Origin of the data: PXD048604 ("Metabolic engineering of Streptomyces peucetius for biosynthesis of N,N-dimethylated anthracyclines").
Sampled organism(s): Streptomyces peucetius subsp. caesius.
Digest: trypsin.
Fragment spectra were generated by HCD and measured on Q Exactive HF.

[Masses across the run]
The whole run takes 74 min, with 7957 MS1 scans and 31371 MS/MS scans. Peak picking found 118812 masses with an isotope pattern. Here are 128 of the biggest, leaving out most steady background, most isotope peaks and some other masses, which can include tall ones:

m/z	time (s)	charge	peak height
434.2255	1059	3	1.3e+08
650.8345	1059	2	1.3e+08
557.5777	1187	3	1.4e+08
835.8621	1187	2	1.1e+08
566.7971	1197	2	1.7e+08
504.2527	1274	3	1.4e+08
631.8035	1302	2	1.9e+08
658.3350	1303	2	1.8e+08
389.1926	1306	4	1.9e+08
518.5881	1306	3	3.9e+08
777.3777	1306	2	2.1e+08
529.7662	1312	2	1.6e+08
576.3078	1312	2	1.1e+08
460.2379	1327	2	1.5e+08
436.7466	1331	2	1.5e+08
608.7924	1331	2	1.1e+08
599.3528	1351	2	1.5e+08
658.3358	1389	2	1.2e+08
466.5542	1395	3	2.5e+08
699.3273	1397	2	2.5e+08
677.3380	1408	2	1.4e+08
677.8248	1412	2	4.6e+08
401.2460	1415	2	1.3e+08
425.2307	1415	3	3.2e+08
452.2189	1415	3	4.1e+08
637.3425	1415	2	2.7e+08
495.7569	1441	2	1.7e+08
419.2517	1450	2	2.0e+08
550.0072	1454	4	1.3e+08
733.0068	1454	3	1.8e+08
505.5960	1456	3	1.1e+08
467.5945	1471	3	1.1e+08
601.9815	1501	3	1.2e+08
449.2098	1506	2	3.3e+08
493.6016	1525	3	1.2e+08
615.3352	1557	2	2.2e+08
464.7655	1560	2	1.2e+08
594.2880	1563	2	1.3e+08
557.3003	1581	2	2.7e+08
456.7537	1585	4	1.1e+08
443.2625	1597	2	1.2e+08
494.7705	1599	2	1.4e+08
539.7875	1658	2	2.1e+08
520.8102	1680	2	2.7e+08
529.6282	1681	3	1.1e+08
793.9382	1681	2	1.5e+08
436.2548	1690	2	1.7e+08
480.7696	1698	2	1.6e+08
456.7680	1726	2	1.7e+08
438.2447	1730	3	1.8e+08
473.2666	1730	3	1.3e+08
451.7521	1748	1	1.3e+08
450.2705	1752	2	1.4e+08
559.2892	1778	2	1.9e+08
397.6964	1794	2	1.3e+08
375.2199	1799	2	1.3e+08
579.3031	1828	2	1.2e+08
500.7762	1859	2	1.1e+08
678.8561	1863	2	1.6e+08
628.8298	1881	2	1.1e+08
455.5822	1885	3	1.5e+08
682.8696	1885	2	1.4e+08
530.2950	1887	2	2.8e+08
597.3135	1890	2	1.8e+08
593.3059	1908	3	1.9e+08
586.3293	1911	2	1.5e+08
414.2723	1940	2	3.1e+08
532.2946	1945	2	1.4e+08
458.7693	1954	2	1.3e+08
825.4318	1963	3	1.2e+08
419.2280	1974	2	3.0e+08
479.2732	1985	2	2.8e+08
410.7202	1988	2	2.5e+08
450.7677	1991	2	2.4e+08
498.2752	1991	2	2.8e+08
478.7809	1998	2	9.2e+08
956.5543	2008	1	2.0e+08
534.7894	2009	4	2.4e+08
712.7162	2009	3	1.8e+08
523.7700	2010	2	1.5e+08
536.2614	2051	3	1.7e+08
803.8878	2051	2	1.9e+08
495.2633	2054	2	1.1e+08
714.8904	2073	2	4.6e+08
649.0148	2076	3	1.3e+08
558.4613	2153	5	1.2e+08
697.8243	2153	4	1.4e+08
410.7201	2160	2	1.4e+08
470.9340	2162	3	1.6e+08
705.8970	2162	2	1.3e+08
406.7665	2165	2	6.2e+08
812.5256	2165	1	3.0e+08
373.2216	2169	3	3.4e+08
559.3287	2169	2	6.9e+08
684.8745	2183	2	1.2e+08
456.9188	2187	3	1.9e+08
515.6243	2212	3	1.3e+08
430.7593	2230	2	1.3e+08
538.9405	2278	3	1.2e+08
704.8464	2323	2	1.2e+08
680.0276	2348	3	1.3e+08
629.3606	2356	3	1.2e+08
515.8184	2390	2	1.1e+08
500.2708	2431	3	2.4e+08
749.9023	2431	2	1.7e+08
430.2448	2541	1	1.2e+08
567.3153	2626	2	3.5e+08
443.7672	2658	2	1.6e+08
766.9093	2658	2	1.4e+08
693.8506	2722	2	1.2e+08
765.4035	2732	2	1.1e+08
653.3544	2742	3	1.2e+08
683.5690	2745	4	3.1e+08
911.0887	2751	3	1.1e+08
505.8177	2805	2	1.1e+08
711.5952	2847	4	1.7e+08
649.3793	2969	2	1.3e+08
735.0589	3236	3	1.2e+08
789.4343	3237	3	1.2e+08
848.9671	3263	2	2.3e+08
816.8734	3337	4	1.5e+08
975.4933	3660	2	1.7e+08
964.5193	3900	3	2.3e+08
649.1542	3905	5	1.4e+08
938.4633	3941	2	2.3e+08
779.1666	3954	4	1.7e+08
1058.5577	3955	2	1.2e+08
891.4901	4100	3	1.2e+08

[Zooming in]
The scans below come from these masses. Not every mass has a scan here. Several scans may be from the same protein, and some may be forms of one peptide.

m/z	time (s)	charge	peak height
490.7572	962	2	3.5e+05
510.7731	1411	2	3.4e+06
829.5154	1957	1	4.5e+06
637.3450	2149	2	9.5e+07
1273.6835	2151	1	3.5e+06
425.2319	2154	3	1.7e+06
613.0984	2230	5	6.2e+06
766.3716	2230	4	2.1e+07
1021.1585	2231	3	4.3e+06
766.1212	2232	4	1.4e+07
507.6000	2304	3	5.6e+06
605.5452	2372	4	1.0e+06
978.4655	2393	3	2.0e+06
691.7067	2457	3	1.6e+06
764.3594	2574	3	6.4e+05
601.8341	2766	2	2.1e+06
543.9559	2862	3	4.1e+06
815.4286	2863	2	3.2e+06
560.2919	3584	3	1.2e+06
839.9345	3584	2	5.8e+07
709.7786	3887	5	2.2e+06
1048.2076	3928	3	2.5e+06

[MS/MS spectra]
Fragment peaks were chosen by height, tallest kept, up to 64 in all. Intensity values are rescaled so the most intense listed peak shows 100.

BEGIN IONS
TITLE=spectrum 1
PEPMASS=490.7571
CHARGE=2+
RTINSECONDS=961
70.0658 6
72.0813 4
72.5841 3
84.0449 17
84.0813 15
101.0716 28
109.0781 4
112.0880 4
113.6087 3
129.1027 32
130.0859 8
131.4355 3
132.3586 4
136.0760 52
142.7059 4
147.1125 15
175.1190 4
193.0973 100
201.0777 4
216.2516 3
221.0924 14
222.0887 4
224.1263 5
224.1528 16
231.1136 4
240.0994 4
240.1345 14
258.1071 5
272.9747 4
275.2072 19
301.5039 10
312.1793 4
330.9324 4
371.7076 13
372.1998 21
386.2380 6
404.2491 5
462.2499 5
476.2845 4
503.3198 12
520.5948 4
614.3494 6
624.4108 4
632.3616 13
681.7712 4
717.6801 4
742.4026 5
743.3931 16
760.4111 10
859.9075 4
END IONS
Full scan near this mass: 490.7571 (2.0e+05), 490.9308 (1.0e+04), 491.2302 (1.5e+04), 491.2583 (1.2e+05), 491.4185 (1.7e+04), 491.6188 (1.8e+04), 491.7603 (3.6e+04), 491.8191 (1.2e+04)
Suggested sequence: GYQEVEKK
Confidence in the match: 99%
Source protein: ABC transporter substrate-binding protein (OGH68_23870, A0ABY6IDD0)
Peak annotations:
147.1125  y1
275.2072  y2
404.2491  y3
503.3198  y4
632.3616  y5
760.4111  y6
462.2499  y7++
221.0924  b2
129.1027  y1-H2O
130.0859  y1-NH3
386.2380  y3-H2O
614.3494  y5-H2O
742.4026  y6-H2O
743.3931  y6-NH3
371.7076  y6-H2O++
372.1998  y6-NH3++
193.0973  a2
240.0994  internal QE-H2O
258.1071  internal QE
72.0813  imm. V
84.0449  imm. E-H2O
84.0813  imm. K-NH3
101.0716  imm. Q
136.0760  imm. Y

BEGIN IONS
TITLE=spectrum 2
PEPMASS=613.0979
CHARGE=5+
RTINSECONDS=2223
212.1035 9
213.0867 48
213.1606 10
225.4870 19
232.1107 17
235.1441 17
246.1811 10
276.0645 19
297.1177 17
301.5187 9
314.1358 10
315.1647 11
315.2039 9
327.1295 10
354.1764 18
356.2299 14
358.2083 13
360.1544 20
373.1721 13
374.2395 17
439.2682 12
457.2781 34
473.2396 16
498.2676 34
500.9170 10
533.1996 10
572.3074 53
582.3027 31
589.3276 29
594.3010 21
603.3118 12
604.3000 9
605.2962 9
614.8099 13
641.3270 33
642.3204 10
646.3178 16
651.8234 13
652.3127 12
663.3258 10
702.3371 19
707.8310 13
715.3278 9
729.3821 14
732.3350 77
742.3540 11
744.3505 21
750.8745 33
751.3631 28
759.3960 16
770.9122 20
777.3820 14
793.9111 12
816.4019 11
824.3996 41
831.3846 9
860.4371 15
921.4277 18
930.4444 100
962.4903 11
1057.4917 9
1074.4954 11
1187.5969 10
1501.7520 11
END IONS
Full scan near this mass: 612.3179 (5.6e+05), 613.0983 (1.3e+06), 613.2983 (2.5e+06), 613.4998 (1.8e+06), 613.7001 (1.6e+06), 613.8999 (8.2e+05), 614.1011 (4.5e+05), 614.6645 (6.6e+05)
Suggested sequence: KATGVDC[Carbamidomethyl]VGDAKPDFPTDLEARDNDQVK
Confidence in the match: 99%
Source protein: ABC transporter substrate-binding protein (OGH68_23870, A0ABY6IDD0)
Peak annotations:
246.1811  y2
374.2395  y3
603.3118  y5
473.2396  y8++
1187.5969  y10
594.3010  y10++
651.8234  y11++
702.3371  y12++
750.8745  y13++
500.9170  y13+++
824.3996  y14++
930.4444  y16++
744.3505  y20+++
777.3820  y21+++
358.2083  b4
457.2781  b5
572.3074  b6
732.3350  b7
1074.4954  b11
707.8310  b14++
663.3258  b19+++
356.2299  y3-H2O
1057.4917  y9-NH3
742.3540  y13-NH3++
921.4277  y16-H2O++
439.2682  b5-H2O
641.3270  b13-H2O++
213.0867  internal PD
276.0645  internal DC[Carbamidomethyl]
314.1358  internal PTD
315.1647  internal DAK
360.1544  internal PDF
373.1721  internal TGVD

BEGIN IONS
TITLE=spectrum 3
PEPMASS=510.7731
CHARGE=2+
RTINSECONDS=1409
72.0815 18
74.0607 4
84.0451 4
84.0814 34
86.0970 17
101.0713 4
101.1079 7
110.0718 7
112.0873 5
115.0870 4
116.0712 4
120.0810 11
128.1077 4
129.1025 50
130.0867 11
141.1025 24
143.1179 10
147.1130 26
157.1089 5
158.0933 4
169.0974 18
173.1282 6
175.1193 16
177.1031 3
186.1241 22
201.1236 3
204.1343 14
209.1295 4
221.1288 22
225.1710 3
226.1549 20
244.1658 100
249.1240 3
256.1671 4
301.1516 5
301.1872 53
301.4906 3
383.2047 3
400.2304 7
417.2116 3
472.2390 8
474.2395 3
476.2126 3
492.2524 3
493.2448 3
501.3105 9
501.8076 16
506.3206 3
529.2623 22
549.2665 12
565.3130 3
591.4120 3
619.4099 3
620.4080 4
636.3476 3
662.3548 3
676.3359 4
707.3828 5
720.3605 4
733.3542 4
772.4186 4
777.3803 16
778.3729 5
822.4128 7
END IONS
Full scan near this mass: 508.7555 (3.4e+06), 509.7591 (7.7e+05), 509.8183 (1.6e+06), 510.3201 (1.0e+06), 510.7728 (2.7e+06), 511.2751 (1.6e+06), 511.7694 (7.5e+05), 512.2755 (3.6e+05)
Suggested sequence: TFK[Carbamidomethyl]DIDPK
Confidence in the match: 55%
Next best: something else, 45%
Source protein: ABC transporter substrate-binding protein (OGH68_23870, A0ABY6IDD0), if the peptide is right
Peak annotations:
147.1130  y1
244.1658  y2
772.4186  y6
249.1240  b2
549.2665  b4
662.3548  b5
777.3803  b6
129.1025  y1-H2O
130.0867  y1-NH3
226.1549  y2-H2O
417.2116  b3-NH3
74.0607  a1
221.1288  a2
529.2623  internal K[Carbamidomethyl]DID
84.0814  imm. K-NH3
86.0970  imm. L/I
101.1079  imm. K
120.0810  imm. F

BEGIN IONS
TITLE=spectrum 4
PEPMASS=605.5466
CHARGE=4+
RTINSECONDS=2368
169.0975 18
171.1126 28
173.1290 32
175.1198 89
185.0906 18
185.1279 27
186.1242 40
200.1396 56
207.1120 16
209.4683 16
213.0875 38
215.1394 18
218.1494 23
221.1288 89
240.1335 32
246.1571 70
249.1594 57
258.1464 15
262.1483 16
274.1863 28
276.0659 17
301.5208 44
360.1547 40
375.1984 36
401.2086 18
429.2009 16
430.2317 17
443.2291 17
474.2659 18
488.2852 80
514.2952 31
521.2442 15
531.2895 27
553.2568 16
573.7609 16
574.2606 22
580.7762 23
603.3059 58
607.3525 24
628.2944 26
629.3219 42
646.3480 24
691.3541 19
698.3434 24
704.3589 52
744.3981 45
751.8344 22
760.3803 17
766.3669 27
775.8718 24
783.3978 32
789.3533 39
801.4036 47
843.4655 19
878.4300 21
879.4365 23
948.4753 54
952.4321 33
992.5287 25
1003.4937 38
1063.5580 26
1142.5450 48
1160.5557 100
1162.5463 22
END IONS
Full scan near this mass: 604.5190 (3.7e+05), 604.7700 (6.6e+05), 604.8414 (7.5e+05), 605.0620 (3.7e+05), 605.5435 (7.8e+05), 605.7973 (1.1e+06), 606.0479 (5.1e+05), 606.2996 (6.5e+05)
Suggested sequence: [Carbamidomethyl]-KATGVDC[Carbamidomethyl]VGDAKPDFPTDLEAR
Confidence in the match: 60%
Next best: K[Carbamidomethyl]ATGVDC[Carbamidomethyl]VGDAKPDFPTDLEAR, 15%; something else, 25%
Source protein: ABC transporter substrate-binding protein (OGH68_23870, A0ABY6IDD0), if the peptide is right
Peak annotations under the best match:
175.1198  y1
246.1571  y2
375.1984  y3
488.2852  y4
603.3059  y5
704.3589  y6
801.4036  y7
401.2086  y7++
948.4753  y8
1160.5557  y10
580.7762  y10++
766.3669  y14++
186.1242  b1
514.2952  b5
629.3219  b6
789.3533  b7
783.3978  y7-H2O
1142.5450  y10-H2O
240.1335  b2-NH3
185.0906  internal PD-CO
200.1396  internal AK
213.0875  internal PD
258.1464  internal TGV
276.0659  internal DC[Carbamidomethyl]
360.1547  internal PDF

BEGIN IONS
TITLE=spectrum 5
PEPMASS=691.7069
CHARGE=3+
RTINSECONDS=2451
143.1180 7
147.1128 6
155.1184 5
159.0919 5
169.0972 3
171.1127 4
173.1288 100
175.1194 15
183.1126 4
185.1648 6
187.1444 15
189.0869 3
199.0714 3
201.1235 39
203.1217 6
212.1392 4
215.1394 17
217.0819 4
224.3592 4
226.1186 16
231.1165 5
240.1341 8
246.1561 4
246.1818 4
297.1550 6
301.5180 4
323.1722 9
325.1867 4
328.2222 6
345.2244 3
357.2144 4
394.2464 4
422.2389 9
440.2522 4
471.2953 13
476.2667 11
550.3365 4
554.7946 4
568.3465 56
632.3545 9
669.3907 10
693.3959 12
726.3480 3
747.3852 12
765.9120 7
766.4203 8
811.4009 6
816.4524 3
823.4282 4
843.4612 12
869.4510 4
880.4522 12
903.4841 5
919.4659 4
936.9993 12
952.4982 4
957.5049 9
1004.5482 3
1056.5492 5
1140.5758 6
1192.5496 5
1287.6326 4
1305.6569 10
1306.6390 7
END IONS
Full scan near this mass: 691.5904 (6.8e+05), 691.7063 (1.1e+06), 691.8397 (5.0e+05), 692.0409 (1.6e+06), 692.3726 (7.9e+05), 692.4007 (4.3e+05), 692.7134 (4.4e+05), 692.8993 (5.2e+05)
Suggested sequence: TVLNN[Deamidated]TRTPATSFTPPQVK
Confidence in the match: 80%
Next best: TVLN[Deamidated]NTRTPATSFTPPQVK, 10%
Source protein: ABC transporter substrate-binding protein (OGH68_23870, A0ABY6IDD0)
Peak annotations under the best match:
147.1128  y1
246.1818  y2
471.2953  y4
568.3465  y5
669.3907  y6
816.4524  y7
903.4841  y8
1004.5482  y9
765.9120  y14++
823.4282  y15++
880.4522  y16++
936.9993  y17++
201.1235  b2
357.2144  y3-NH3
183.1126  b2-H2O
173.1288  a2
169.0972  internal PA
189.0869  internal TS
199.0714  internal N[Deamidated]T-H2O
217.0819  internal N[Deamidated]T
226.1186  internal PQ
323.1722  internal PPQ
325.1867  internal PQV
422.2389  internal PPQV
766.4203  y14++ M+1

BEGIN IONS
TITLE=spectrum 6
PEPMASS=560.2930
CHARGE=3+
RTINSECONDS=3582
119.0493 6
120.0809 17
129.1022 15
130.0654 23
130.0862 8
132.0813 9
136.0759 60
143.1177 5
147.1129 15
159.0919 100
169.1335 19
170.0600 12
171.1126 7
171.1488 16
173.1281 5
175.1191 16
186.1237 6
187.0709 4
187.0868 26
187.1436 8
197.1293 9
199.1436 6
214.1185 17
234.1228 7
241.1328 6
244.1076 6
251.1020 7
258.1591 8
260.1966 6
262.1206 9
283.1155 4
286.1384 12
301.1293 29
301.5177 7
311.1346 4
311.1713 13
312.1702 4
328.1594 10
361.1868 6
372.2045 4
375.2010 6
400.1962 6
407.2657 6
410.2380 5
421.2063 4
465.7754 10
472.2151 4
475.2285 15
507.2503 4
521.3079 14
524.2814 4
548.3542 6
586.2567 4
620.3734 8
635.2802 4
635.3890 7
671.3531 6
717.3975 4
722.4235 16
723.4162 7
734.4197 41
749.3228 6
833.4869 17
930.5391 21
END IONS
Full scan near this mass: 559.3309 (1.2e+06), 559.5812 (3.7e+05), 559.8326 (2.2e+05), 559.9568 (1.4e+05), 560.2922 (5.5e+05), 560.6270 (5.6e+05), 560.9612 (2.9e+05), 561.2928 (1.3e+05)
Suggested sequence: GGWVADYPVNVNFIK
Confidence in the match: 99%
Source protein: ABC transporter substrate-binding protein (OGH68_23870, A0ABY6IDD0)
Peak annotations:
147.1129  y1
260.1966  y2
407.2657  y3
521.3079  y4
620.3734  y5
734.4197  y6
833.4869  y7
930.5391  y8
465.7754  y8++
301.1293  b3
400.1962  b4
586.2567  b6
749.3228  b7
129.1022  y1-H2O
130.0862  y1-NH3
717.3975  y6-NH3
283.1155  b3-H2O
372.2045  a4
143.1177  internal VA-CO
169.1335  internal PV-CO
171.1126  internal VA
186.1237  internal VN-CO
187.0709  internal AD
197.1293  internal PV
214.1185  internal VN
234.1228  internal NF-CO
244.1076  internal GW
262.1206  internal NF
286.1384  internal VAD
311.1713  internal PVN
328.1594  internal NVN
361.1868  internal VNF
375.2010  internal NFI
410.2380  internal PVNV
472.2151  internal WVAD
475.2285  internal NVNF
524.2814  internal PVNVN
671.3531  internal PVNVNF
120.0809  imm. F
136.0759  imm. Y
159.0919  imm. W

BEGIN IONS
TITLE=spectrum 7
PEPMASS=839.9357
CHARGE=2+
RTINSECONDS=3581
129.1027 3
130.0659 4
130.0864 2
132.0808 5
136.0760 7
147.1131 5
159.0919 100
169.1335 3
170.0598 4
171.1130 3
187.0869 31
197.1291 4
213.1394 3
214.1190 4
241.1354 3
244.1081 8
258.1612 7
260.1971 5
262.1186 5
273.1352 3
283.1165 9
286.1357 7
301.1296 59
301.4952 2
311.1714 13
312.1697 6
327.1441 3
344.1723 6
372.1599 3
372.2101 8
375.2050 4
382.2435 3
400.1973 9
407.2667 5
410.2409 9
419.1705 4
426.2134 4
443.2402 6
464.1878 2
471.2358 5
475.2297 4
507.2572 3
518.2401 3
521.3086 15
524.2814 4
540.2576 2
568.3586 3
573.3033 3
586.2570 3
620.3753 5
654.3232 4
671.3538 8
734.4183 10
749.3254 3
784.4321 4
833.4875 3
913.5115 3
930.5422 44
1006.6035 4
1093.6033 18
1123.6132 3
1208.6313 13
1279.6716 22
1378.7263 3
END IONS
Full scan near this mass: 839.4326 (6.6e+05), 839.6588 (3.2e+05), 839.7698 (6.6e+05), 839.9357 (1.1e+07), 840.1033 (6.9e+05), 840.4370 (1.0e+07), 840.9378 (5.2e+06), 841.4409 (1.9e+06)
The same neutral mass as scan 6, at another charge and at about the same time. Shared peaks include scan 6's y1, y2, y3, y4, y5, y6, y7 and y8.
Suggested sequence: GGWVADYPVNVNFIK
Confidence in the match: 99%
Source protein: ABC transporter substrate-binding protein (OGH68_23870, A0ABY6IDD0)
Peak annotations:
147.1131  y1
260.1971  y2
407.2667  y3
521.3086  y4
620.3753  y5
734.4183  y6
833.4875  y7
930.5422  y8
1093.6033  y9
1208.6313  y10
1279.6716  y11
1378.7263  y12
301.1296  b3
400.1973  b4
471.2358  b5
586.2570  b6
749.3254  b7
129.1027  y1-H2O
130.0864  y1-NH3
913.5115  y8-NH3
283.1165  b3-H2O
273.1352  a3
443.2402  a5
169.1335  internal PV-CO
171.1130  internal VA
197.1291  internal PV
214.1190  internal VN
244.1081  internal GW
262.1186  internal NF
311.1714  internal PVN
375.2050  internal NFI
410.2409  internal PVNV
475.2297  internal NVNF
524.2814  internal PVNVN
671.3538  internal PVNVNF
136.0760  imm. Y
159.0919  imm. W

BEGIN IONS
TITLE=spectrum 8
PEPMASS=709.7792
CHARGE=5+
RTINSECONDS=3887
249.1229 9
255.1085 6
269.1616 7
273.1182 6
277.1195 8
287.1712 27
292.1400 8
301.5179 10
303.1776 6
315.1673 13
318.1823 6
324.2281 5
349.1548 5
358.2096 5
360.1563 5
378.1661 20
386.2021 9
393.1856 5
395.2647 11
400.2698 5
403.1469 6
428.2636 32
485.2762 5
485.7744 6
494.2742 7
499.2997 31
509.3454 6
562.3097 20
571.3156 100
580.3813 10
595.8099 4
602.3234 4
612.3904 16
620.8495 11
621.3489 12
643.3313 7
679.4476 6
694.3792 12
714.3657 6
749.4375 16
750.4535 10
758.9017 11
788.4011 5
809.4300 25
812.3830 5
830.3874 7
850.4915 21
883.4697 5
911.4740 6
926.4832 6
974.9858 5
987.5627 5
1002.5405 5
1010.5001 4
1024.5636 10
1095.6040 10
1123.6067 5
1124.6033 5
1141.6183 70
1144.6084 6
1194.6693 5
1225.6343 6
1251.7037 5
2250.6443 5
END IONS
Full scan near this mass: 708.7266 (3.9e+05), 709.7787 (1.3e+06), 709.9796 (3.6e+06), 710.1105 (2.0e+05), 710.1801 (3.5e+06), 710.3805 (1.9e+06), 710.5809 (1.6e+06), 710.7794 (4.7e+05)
Suggested sequence: ASGVASEDIGKPIIAVANSFTEFVPGHTHLAPVGR
Confidence in the match: 90%
Peak annotations:
428.2636  y4
499.2997  y5
612.3904  y6
749.4375  y7
850.4915  y8
987.5627  y9
494.2742  y9++
1141.6183  y11
571.3156  y11++
620.8495  y12++
694.3792  y13++
758.9017  y14++
809.4300  y15++
926.4832  y17++
315.1673  b4
386.2021  b5
830.3874  b9
1225.6343  b13
485.2762  y9-H2O++
1123.6067  y11-H2O
1124.6033  y11-NH3
562.3097  y11-H2O++
974.9858  y18-NH3++
1010.5001  y19-NH3++
812.3830  b9-H2O
287.1712  a4
358.2096  a5
249.1229  internal FT
255.1085  internal ANS-H2O
273.1182  internal ANS
277.1195  internal EF
292.1400  internal PGH
324.2281  internal PII
360.1563  internal FTE-H2O
378.1661  internal FTE
393.1856  internal PGHT
395.2647  internal PIIA
403.1469  internal ASED
643.3313  internal PGHTHL
485.7744  y9-H2O++ M+1
621.3489  y12++ M+1

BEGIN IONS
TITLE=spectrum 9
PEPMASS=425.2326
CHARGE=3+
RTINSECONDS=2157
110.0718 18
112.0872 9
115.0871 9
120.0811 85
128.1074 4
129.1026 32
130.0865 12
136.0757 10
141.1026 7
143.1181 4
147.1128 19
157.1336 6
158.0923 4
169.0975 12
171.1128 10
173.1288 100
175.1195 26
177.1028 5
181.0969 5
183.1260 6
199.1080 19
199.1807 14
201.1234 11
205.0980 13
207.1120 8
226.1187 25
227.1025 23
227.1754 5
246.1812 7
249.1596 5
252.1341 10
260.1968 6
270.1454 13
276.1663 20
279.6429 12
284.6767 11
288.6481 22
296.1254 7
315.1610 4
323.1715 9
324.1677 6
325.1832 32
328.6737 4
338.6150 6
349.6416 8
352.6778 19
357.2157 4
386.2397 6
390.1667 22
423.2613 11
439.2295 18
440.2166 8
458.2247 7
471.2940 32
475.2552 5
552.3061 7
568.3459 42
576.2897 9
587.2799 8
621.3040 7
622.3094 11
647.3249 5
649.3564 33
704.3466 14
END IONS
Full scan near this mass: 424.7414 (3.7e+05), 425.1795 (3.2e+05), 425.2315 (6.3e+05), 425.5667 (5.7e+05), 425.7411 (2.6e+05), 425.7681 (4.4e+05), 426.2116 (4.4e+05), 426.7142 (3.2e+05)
Suggested sequence: TPATSFTPPQVK
Confidence in the match: 99%
Source protein: ABC transporter substrate-binding protein (OGH68_23870, A0ABY6IDD0)
Peak annotations:
147.1128  y1
246.1812  y2
471.2940  y4
568.3459  y5
284.6767  y5++
199.1080  b2
270.1454  b3
458.2247  b5
129.1026  y1-H2O
130.0865  y1-NH3
357.2157  y3-NH3
276.1663  y5-NH3++
181.0969  b2-H2O
252.1341  b3-H2O
440.2166  b5-H2O
587.2799  b6-H2O
171.1128  a2
323.1715  internal PPQ
120.0811  imm. F

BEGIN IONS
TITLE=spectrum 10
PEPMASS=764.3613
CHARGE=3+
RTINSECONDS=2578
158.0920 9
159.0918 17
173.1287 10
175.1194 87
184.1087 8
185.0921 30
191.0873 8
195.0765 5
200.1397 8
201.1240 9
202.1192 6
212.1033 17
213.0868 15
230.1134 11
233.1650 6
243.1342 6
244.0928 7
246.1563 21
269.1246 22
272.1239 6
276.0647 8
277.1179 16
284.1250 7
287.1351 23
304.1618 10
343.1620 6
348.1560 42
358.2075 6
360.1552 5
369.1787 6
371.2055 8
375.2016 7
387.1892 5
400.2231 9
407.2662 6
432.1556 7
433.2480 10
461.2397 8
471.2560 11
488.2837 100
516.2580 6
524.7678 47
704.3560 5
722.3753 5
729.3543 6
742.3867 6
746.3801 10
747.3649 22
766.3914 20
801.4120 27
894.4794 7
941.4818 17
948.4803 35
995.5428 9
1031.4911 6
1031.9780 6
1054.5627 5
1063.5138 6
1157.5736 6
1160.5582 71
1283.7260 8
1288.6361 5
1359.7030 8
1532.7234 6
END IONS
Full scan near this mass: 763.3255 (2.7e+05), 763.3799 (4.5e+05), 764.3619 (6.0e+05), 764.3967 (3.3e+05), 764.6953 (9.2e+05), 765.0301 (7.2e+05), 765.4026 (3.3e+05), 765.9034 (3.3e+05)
Suggested sequence: [Carbamidomethyl]-ATGVDC[Carbamidomethyl]VGDAKPDFPTDLEAR
Confidence in the match: 75%
Next best: something else, 25%
Source protein: ABC transporter substrate-binding protein (OGH68_23870, A0ABY6IDD0), if the peptide is right
Peak annotations:
175.1194  y1
246.1563  y2
375.2016  y3
488.2837  y4
704.3560  y6
801.4120  y7
948.4803  y8
1063.5138  y9
1160.5582  y10
1359.7030  y12
1031.4911  y19++
230.1134  b2
287.1351  b3
158.0920  y1-NH3
471.2560  y4-NH3
729.3543  y13-NH3++
212.1033  b2-H2O
269.1246  b3-H2O
202.1192  a2
185.0921  internal PD-CO
200.1397  internal AK
213.0868  internal PD
243.1342  internal LE
244.0928  internal GDA
272.1239  internal GVD
276.0647  internal DC[Carbamidomethyl]
343.1620  internal VGDA
360.1552  internal PDF
432.1556  internal GVDC[Carbamidomethyl]

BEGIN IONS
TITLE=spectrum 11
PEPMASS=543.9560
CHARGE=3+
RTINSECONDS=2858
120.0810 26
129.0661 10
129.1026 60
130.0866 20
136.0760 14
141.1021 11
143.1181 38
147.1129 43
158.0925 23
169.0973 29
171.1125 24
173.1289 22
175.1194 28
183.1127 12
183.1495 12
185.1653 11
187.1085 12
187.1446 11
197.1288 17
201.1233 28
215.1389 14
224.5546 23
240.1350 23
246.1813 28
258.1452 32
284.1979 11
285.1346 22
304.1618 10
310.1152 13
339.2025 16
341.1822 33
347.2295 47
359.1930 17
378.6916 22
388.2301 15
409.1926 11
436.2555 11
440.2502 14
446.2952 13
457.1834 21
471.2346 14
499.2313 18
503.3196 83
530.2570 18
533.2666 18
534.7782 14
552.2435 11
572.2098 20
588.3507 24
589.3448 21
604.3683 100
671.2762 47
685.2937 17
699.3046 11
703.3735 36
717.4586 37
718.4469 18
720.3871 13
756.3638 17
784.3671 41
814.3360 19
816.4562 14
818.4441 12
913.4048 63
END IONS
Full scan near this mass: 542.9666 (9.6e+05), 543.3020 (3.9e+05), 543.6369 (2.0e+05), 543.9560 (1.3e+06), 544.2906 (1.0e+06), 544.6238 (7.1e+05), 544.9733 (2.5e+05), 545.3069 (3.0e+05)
Suggested sequence: VDFHGDLELTGVTVK
Confidence in the match: 99%
Source protein: ABC transporter substrate-binding protein (OGH68_23870, A0ABY6IDD0)
Peak annotations:
147.1129  y1
246.1813  y2
347.2295  y3
446.2952  y4
503.3196  y5
604.3683  y6
717.4586  y7
499.2313  b4
671.2762  b6
784.3671  b7
913.4048  b8
129.1026  y1-H2O
130.0866  y1-NH3
215.1389  y4-NH3++
187.1085  a2
471.2346  a4
756.3638  a7
240.1350  internal TGV-H2O
258.1452  internal TGV
310.1152  internal HGD
359.1930  internal TGVT
457.1834  internal DFHG
120.0810  imm. F

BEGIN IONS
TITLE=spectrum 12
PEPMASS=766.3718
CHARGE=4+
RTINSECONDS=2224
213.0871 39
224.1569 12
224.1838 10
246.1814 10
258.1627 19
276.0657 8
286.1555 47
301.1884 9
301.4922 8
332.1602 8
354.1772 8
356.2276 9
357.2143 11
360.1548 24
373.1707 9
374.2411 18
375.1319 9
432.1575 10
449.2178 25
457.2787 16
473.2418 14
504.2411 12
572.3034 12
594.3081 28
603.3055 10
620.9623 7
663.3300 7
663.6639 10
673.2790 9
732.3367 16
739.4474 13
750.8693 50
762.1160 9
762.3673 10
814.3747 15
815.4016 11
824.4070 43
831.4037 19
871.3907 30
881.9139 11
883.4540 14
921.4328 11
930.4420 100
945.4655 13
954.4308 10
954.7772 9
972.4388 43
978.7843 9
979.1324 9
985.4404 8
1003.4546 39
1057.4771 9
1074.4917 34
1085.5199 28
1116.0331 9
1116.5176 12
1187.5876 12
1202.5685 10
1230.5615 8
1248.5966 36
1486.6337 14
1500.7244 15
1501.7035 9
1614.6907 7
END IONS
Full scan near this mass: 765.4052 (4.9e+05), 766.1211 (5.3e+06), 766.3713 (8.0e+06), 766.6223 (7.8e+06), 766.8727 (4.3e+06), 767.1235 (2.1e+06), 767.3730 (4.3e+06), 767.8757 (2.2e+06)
Suggested sequence: KATGVDC[Carbamidomethyl]VGDAKPDFPTDLEARDNDQVK at M+1
Confidence in the match: 99%
Source protein: ABC transporter substrate-binding protein (OGH68_23870, A0ABY6IDD0)
Peak annotations:
246.1814  y2
374.2411  y3
603.3055  y5
945.4655  y8
473.2418  y8++
1187.5876  y10
594.3081  y10++
1500.7244  y13
750.8693  y13++
824.4070  y14++
881.9139  y15++
930.4420  y16++
1116.0331  y20++
954.7772  y26+++
301.1884  b3
457.2787  b5
572.3034  b6
732.3367  b7
831.4037  b8
1003.4546  b10
1074.4917  b11
1202.5685  b12
663.3300  b19+++
972.4388  b27+++
356.2276  y3-H2O
357.2143  y3-NH3
815.4016  y14-H2O++
921.4328  y16-H2O++
814.3747  b8-NH3
871.3907  b9-NH3
985.4404  b10-H2O
1057.4771  b11-NH3
1085.5199  b21-H2O++
213.0871  internal PD
276.0657  internal DC[Carbamidomethyl]
360.1548  internal PDF
373.1707  internal TGVD
375.1319  internal VDC[Carbamidomethyl]
432.1575  internal GVDC[Carbamidomethyl]
673.2790  internal PDFPTD
663.6639  b19+++ M+1

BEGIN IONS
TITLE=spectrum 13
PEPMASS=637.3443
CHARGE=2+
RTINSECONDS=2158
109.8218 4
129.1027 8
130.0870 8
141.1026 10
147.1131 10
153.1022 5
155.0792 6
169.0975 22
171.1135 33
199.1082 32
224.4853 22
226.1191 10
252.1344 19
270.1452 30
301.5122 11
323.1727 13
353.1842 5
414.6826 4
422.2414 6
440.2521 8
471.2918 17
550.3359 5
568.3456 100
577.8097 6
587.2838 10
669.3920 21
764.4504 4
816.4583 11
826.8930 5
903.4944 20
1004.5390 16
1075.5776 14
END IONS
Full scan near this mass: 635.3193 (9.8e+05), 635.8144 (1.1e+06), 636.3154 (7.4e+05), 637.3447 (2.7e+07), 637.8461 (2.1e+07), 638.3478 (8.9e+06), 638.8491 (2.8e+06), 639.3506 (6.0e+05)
The same neutral mass as scan 9, in a different charge state and at about the same time. Recurring here: that scan's b2, b3, y1, y4 and y5.
Suggested sequence: TPATSFTPPQVK
Confidence in the match: 99%
Source protein: ABC transporter substrate-binding protein (OGH68_23870, A0ABY6IDD0)
Peak annotations:
147.1131  y1
471.2918  y4
568.3456  y5
669.3920  y6
816.4583  y7
903.4944  y8
1004.5390  y9
1075.5776  y10
199.1082  b2
270.1452  b3
129.1027  y1-H2O
130.0870  y1-NH3
577.8097  y11-H2O++
252.1344  b3-H2O
353.1842  b4-H2O
587.2838  b6-H2O
171.1135  a2
141.1026  internal PA-CO
169.0975  internal PA
226.1191  internal PQ
323.1727  internal PPQ
422.2414  internal PPQV

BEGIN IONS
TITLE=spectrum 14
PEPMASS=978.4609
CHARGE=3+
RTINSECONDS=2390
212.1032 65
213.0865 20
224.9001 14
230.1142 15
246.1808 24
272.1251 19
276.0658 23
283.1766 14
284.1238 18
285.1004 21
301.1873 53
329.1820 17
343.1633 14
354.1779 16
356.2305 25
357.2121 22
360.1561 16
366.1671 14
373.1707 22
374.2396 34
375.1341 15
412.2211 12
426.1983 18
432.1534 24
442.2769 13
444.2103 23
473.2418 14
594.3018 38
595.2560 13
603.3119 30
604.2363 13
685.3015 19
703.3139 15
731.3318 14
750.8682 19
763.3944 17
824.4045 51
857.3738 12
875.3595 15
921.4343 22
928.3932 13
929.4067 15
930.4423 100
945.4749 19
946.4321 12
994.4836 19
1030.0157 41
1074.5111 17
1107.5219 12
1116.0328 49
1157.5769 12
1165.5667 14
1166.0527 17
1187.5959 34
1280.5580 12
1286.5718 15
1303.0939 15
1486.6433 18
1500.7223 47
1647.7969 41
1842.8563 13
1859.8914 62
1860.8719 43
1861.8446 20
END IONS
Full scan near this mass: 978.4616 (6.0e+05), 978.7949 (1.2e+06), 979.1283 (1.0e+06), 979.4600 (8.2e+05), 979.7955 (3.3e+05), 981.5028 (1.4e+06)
Compared with scan 2, this peptide measures about 128.09 Da lighter. The peaks in common include that scan's y2, y3, y5, y8++, y10, y10++, y13++ and y14++. Moved by the same mass: that scan's b4 to 230.1142 (b3 here), b5 to 329.1820 (b4 here), b6 to 444.2103 (b5 here), b7 to 604.2363 (b6 here).
Suggested sequence: ATGVDC[Carbamidomethyl]VGDAKPDFPTDLEARDNDQVK
Confidence in the match: 99%
Source protein: ABC transporter substrate-binding protein (OGH68_23870, A0ABY6IDD0)
Peak annotations:
246.1808  y2
374.2396  y3
603.3119  y5
945.4749  y8
473.2418  y8++
1074.5111  y9
1187.5959  y10
594.3018  y10++
1500.7223  y13
750.8682  y13++
1647.7969  y14
824.4045  y14++
1859.8914  y16
994.4836  y17++
1030.0157  y18++
1116.0328  y20++
1165.5667  y21++
1303.0939  y23++
230.1142  b3
329.1820  b4
444.2103  b5
604.2363  b6
703.3139  b7
875.3595  b9
1286.5718  b13
930.4423  b18++
1166.0527  b22++
1280.5580  b24++
356.2305  y3-H2O
357.2121  y3-NH3
1107.5219  y20-NH3++
212.1032  b3-H2O
426.1983  b5-H2O
685.3015  b7-H2O
928.3932  b10-H2O
1842.8563  b18-NH3
921.4343  b18-H2O++
301.1873  a4
213.0865  internal PD
272.1251  internal GVD
276.0658  internal DC[Carbamidomethyl]
343.1633  internal DQV
360.1561  internal PDF
373.1707  internal TGVD
375.1341  internal VDC[Carbamidomethyl]
412.2211  internal DAKP
432.1534  internal GVDC[Carbamidomethyl]

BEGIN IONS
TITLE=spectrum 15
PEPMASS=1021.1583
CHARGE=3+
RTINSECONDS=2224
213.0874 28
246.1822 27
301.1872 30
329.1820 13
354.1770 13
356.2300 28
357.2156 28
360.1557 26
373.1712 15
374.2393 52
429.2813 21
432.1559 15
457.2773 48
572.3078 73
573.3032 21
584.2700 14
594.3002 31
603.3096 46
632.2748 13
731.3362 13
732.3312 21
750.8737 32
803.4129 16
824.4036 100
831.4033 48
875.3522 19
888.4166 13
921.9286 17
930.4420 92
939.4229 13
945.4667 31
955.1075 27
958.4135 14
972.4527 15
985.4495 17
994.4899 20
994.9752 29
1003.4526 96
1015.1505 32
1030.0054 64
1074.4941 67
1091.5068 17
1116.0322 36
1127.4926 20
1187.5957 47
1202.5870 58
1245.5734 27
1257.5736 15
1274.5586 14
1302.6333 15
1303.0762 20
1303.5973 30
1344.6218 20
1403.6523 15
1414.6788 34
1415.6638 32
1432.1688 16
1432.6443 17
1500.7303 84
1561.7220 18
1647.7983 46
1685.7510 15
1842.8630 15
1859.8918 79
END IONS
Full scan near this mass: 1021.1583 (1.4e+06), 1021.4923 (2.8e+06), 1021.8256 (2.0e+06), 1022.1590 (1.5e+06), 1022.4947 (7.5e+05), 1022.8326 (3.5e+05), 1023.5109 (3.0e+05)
Same neutral mass as scan 2, in a different charge state and at about the same time. Recurring here: scan 2's y2, y3, y5, y10, y10++, y13++, y14++ and y16++.
Suggested sequence: KATGVDC[Carbamidomethyl]VGDAKPDFPTDLEARDNDQVK
Confidence in the match: 99%
Source protein: ABC transporter substrate-binding protein (OGH68_23870, A0ABY6IDD0)
Peak annotations:
246.1822  y2
374.2393  y3
603.3096  y5
945.4667  y8
1187.5957  y10
594.3002  y10++
1302.6333  y11
1403.6523  y12
1500.7303  y13
750.8737  y13++
1647.7983  y14
824.4036  y14++
1859.8918  y16
930.4420  y16++
1030.0054  y18++
1116.0322  y20++
1245.5734  y22++
1303.0762  y23++
301.1872  b3
457.2773  b5
572.3078  b6
732.3312  b7
831.4033  b8
888.4166  b9
1003.4526  b10
1074.4941  b11
1202.5870  b12
1414.6788  b14
1561.7220  b15
994.4899  b19++
1344.6218  b25++
356.2300  y3-H2O
357.2156  y3-NH3
1842.8630  y16-NH3
921.9286  y16-NH3++
985.4495  b10-H2O
429.2813  a5
803.4129  a8
1015.1505  precursor-H2O+++
213.0874  internal PD
329.1820  internal ATGV
360.1557  internal PDF
373.1712  internal TGVD
432.1559  internal GVDC[Carbamidomethyl]

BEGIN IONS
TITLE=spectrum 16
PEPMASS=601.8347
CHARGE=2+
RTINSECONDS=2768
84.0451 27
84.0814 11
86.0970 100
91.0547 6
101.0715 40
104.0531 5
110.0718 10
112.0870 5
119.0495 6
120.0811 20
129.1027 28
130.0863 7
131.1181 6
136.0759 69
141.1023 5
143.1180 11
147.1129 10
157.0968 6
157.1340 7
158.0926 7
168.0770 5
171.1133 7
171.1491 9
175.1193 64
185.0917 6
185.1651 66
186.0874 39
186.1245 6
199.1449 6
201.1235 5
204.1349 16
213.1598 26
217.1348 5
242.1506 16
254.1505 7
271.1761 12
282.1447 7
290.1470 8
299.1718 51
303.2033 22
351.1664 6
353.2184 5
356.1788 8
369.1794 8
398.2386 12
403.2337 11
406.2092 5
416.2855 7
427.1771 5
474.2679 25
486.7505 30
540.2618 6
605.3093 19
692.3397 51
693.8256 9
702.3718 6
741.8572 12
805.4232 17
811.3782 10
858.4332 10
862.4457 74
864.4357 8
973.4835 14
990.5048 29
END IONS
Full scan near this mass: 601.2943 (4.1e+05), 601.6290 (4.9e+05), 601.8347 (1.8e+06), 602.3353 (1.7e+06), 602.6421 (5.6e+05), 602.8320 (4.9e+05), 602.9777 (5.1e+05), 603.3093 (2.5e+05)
Suggested sequence: VIQGLSMAIDR
Confidence in the match: 50%
Next best: VLQGLSMAIDR, 50%
Source protein: ABC transporter substrate-binding protein (OGH68_23870, A0ABY6IDD0)
Peak annotations under the best match:
175.1193  y1
290.1470  y2
403.2337  y3
474.2679  y4
605.3093  y5
692.3397  y6
805.4232  y7
862.4457  y8
990.5048  y9
213.1598  b2
398.2386  b4
158.0926  y1-NH3
973.4835  y9-NH3
486.7505  y9-H2O++
185.1651  a2
143.1180  internal GL-CO
171.1133  internal GL
186.0874  internal QG
201.1235  internal LS
242.1506  internal IQ
299.1718  internal IQG
84.0451  imm. Q-NH3
86.0970  imm. L/I
101.0715  imm. Q
104.0531  imm. M
112.0870  imm. R-NH3
Apparently also in the isolation window: TGHMILQTLYQNC[Carbamidomethyl]VK [z=3] - y1 147.1129, y3 406.2092, b4 427.1771, b5 540.2618, y6 811.3782

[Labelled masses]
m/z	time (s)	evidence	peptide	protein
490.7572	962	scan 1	GYQEVEKK	ABC transporter substrate-binding protein (A0ABY6IDD0)
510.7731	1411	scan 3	TFK[Carbamidomethyl]DIDPK (uncertain)	ABC transporter substrate-binding protein (A0ABY6IDD0), if the peptide is right
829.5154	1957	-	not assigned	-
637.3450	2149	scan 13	TPATSFTPPQVK	ABC transporter substrate-binding protein (A0ABY6IDD0)
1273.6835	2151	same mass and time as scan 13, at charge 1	TPATSFTPPQVK	ABC transporter substrate-binding protein (A0ABY6IDD0)
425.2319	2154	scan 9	TPATSFTPPQVK	ABC transporter substrate-binding protein (A0ABY6IDD0)
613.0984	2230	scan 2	KATGVDC[Carbamidomethyl]VGDAKPDFPTDLEARDNDQVK	ABC transporter substrate-binding protein (A0ABY6IDD0)
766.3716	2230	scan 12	KATGVDC[Carbamidomethyl]VGDAKPDFPTDLEARDNDQVK at M+1	ABC transporter substrate-binding protein (A0ABY6IDD0)
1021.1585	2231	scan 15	KATGVDC[Carbamidomethyl]VGDAKPDFPTDLEARDNDQVK	ABC transporter substrate-binding protein (A0ABY6IDD0)
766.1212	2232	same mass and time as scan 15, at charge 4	KATGVDC[Carbamidomethyl]VGDAKPDFPTDLEARDNDQVK	ABC transporter substrate-binding protein (A0ABY6IDD0)
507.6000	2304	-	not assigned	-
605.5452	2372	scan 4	[Carbamidomethyl]-KATGVDC[Carbamidomethyl]VGDAKPDFPTDLEAR (uncertain)	ABC transporter substrate-binding protein (A0ABY6IDD0), if the peptide is right
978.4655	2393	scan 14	ATGVDC[Carbamidomethyl]VGDAKPDFPTDLEARDNDQVK	ABC transporter substrate-binding protein (A0ABY6IDD0)
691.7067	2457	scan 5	TVLNN[Deamidated]TRTPATSFTPPQVK (site uncertain)	ABC transporter substrate-binding protein (A0ABY6IDD0)
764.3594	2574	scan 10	[Carbamidomethyl]-ATGVDC[Carbamidomethyl]VGDAKPDFPTDLEAR (uncertain)	ABC transporter substrate-binding protein (A0ABY6IDD0), if the peptide is right
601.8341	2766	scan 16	VIQGLSMAIDR (I or L uncertain)	ABC transporter substrate-binding protein (A0ABY6IDD0)
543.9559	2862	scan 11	VDFHGDLELTGVTVK	ABC transporter substrate-binding protein (A0ABY6IDD0)
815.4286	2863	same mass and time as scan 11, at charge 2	VDFHGDLELTGVTVK	ABC transporter substrate-binding protein (A0ABY6IDD0)
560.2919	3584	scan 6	GGWVADYPVNVNFIK	ABC transporter substrate-binding protein (A0ABY6IDD0)
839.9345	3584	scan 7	GGWVADYPVNVNFIK	ABC transporter substrate-binding protein (A0ABY6IDD0)
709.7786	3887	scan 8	ASGVASEDIGKPIIAVANSFTEFVPGHTHLAPVGR	-
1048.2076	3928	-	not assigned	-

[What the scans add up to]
- Scans 1, 2, 5, 6, 7, 9, 11, 12, 13, 14, 15 and 16: 8 peptides of ABC transporter substrate-binding protein (OGH68_23870, A0ABY6IDD0). These scans cover residues 316-326, 332-350, 405-432, 437-451, 489-496 and 524-538 of its 538 residues. Scans 3, 4 and 10 may belong here too.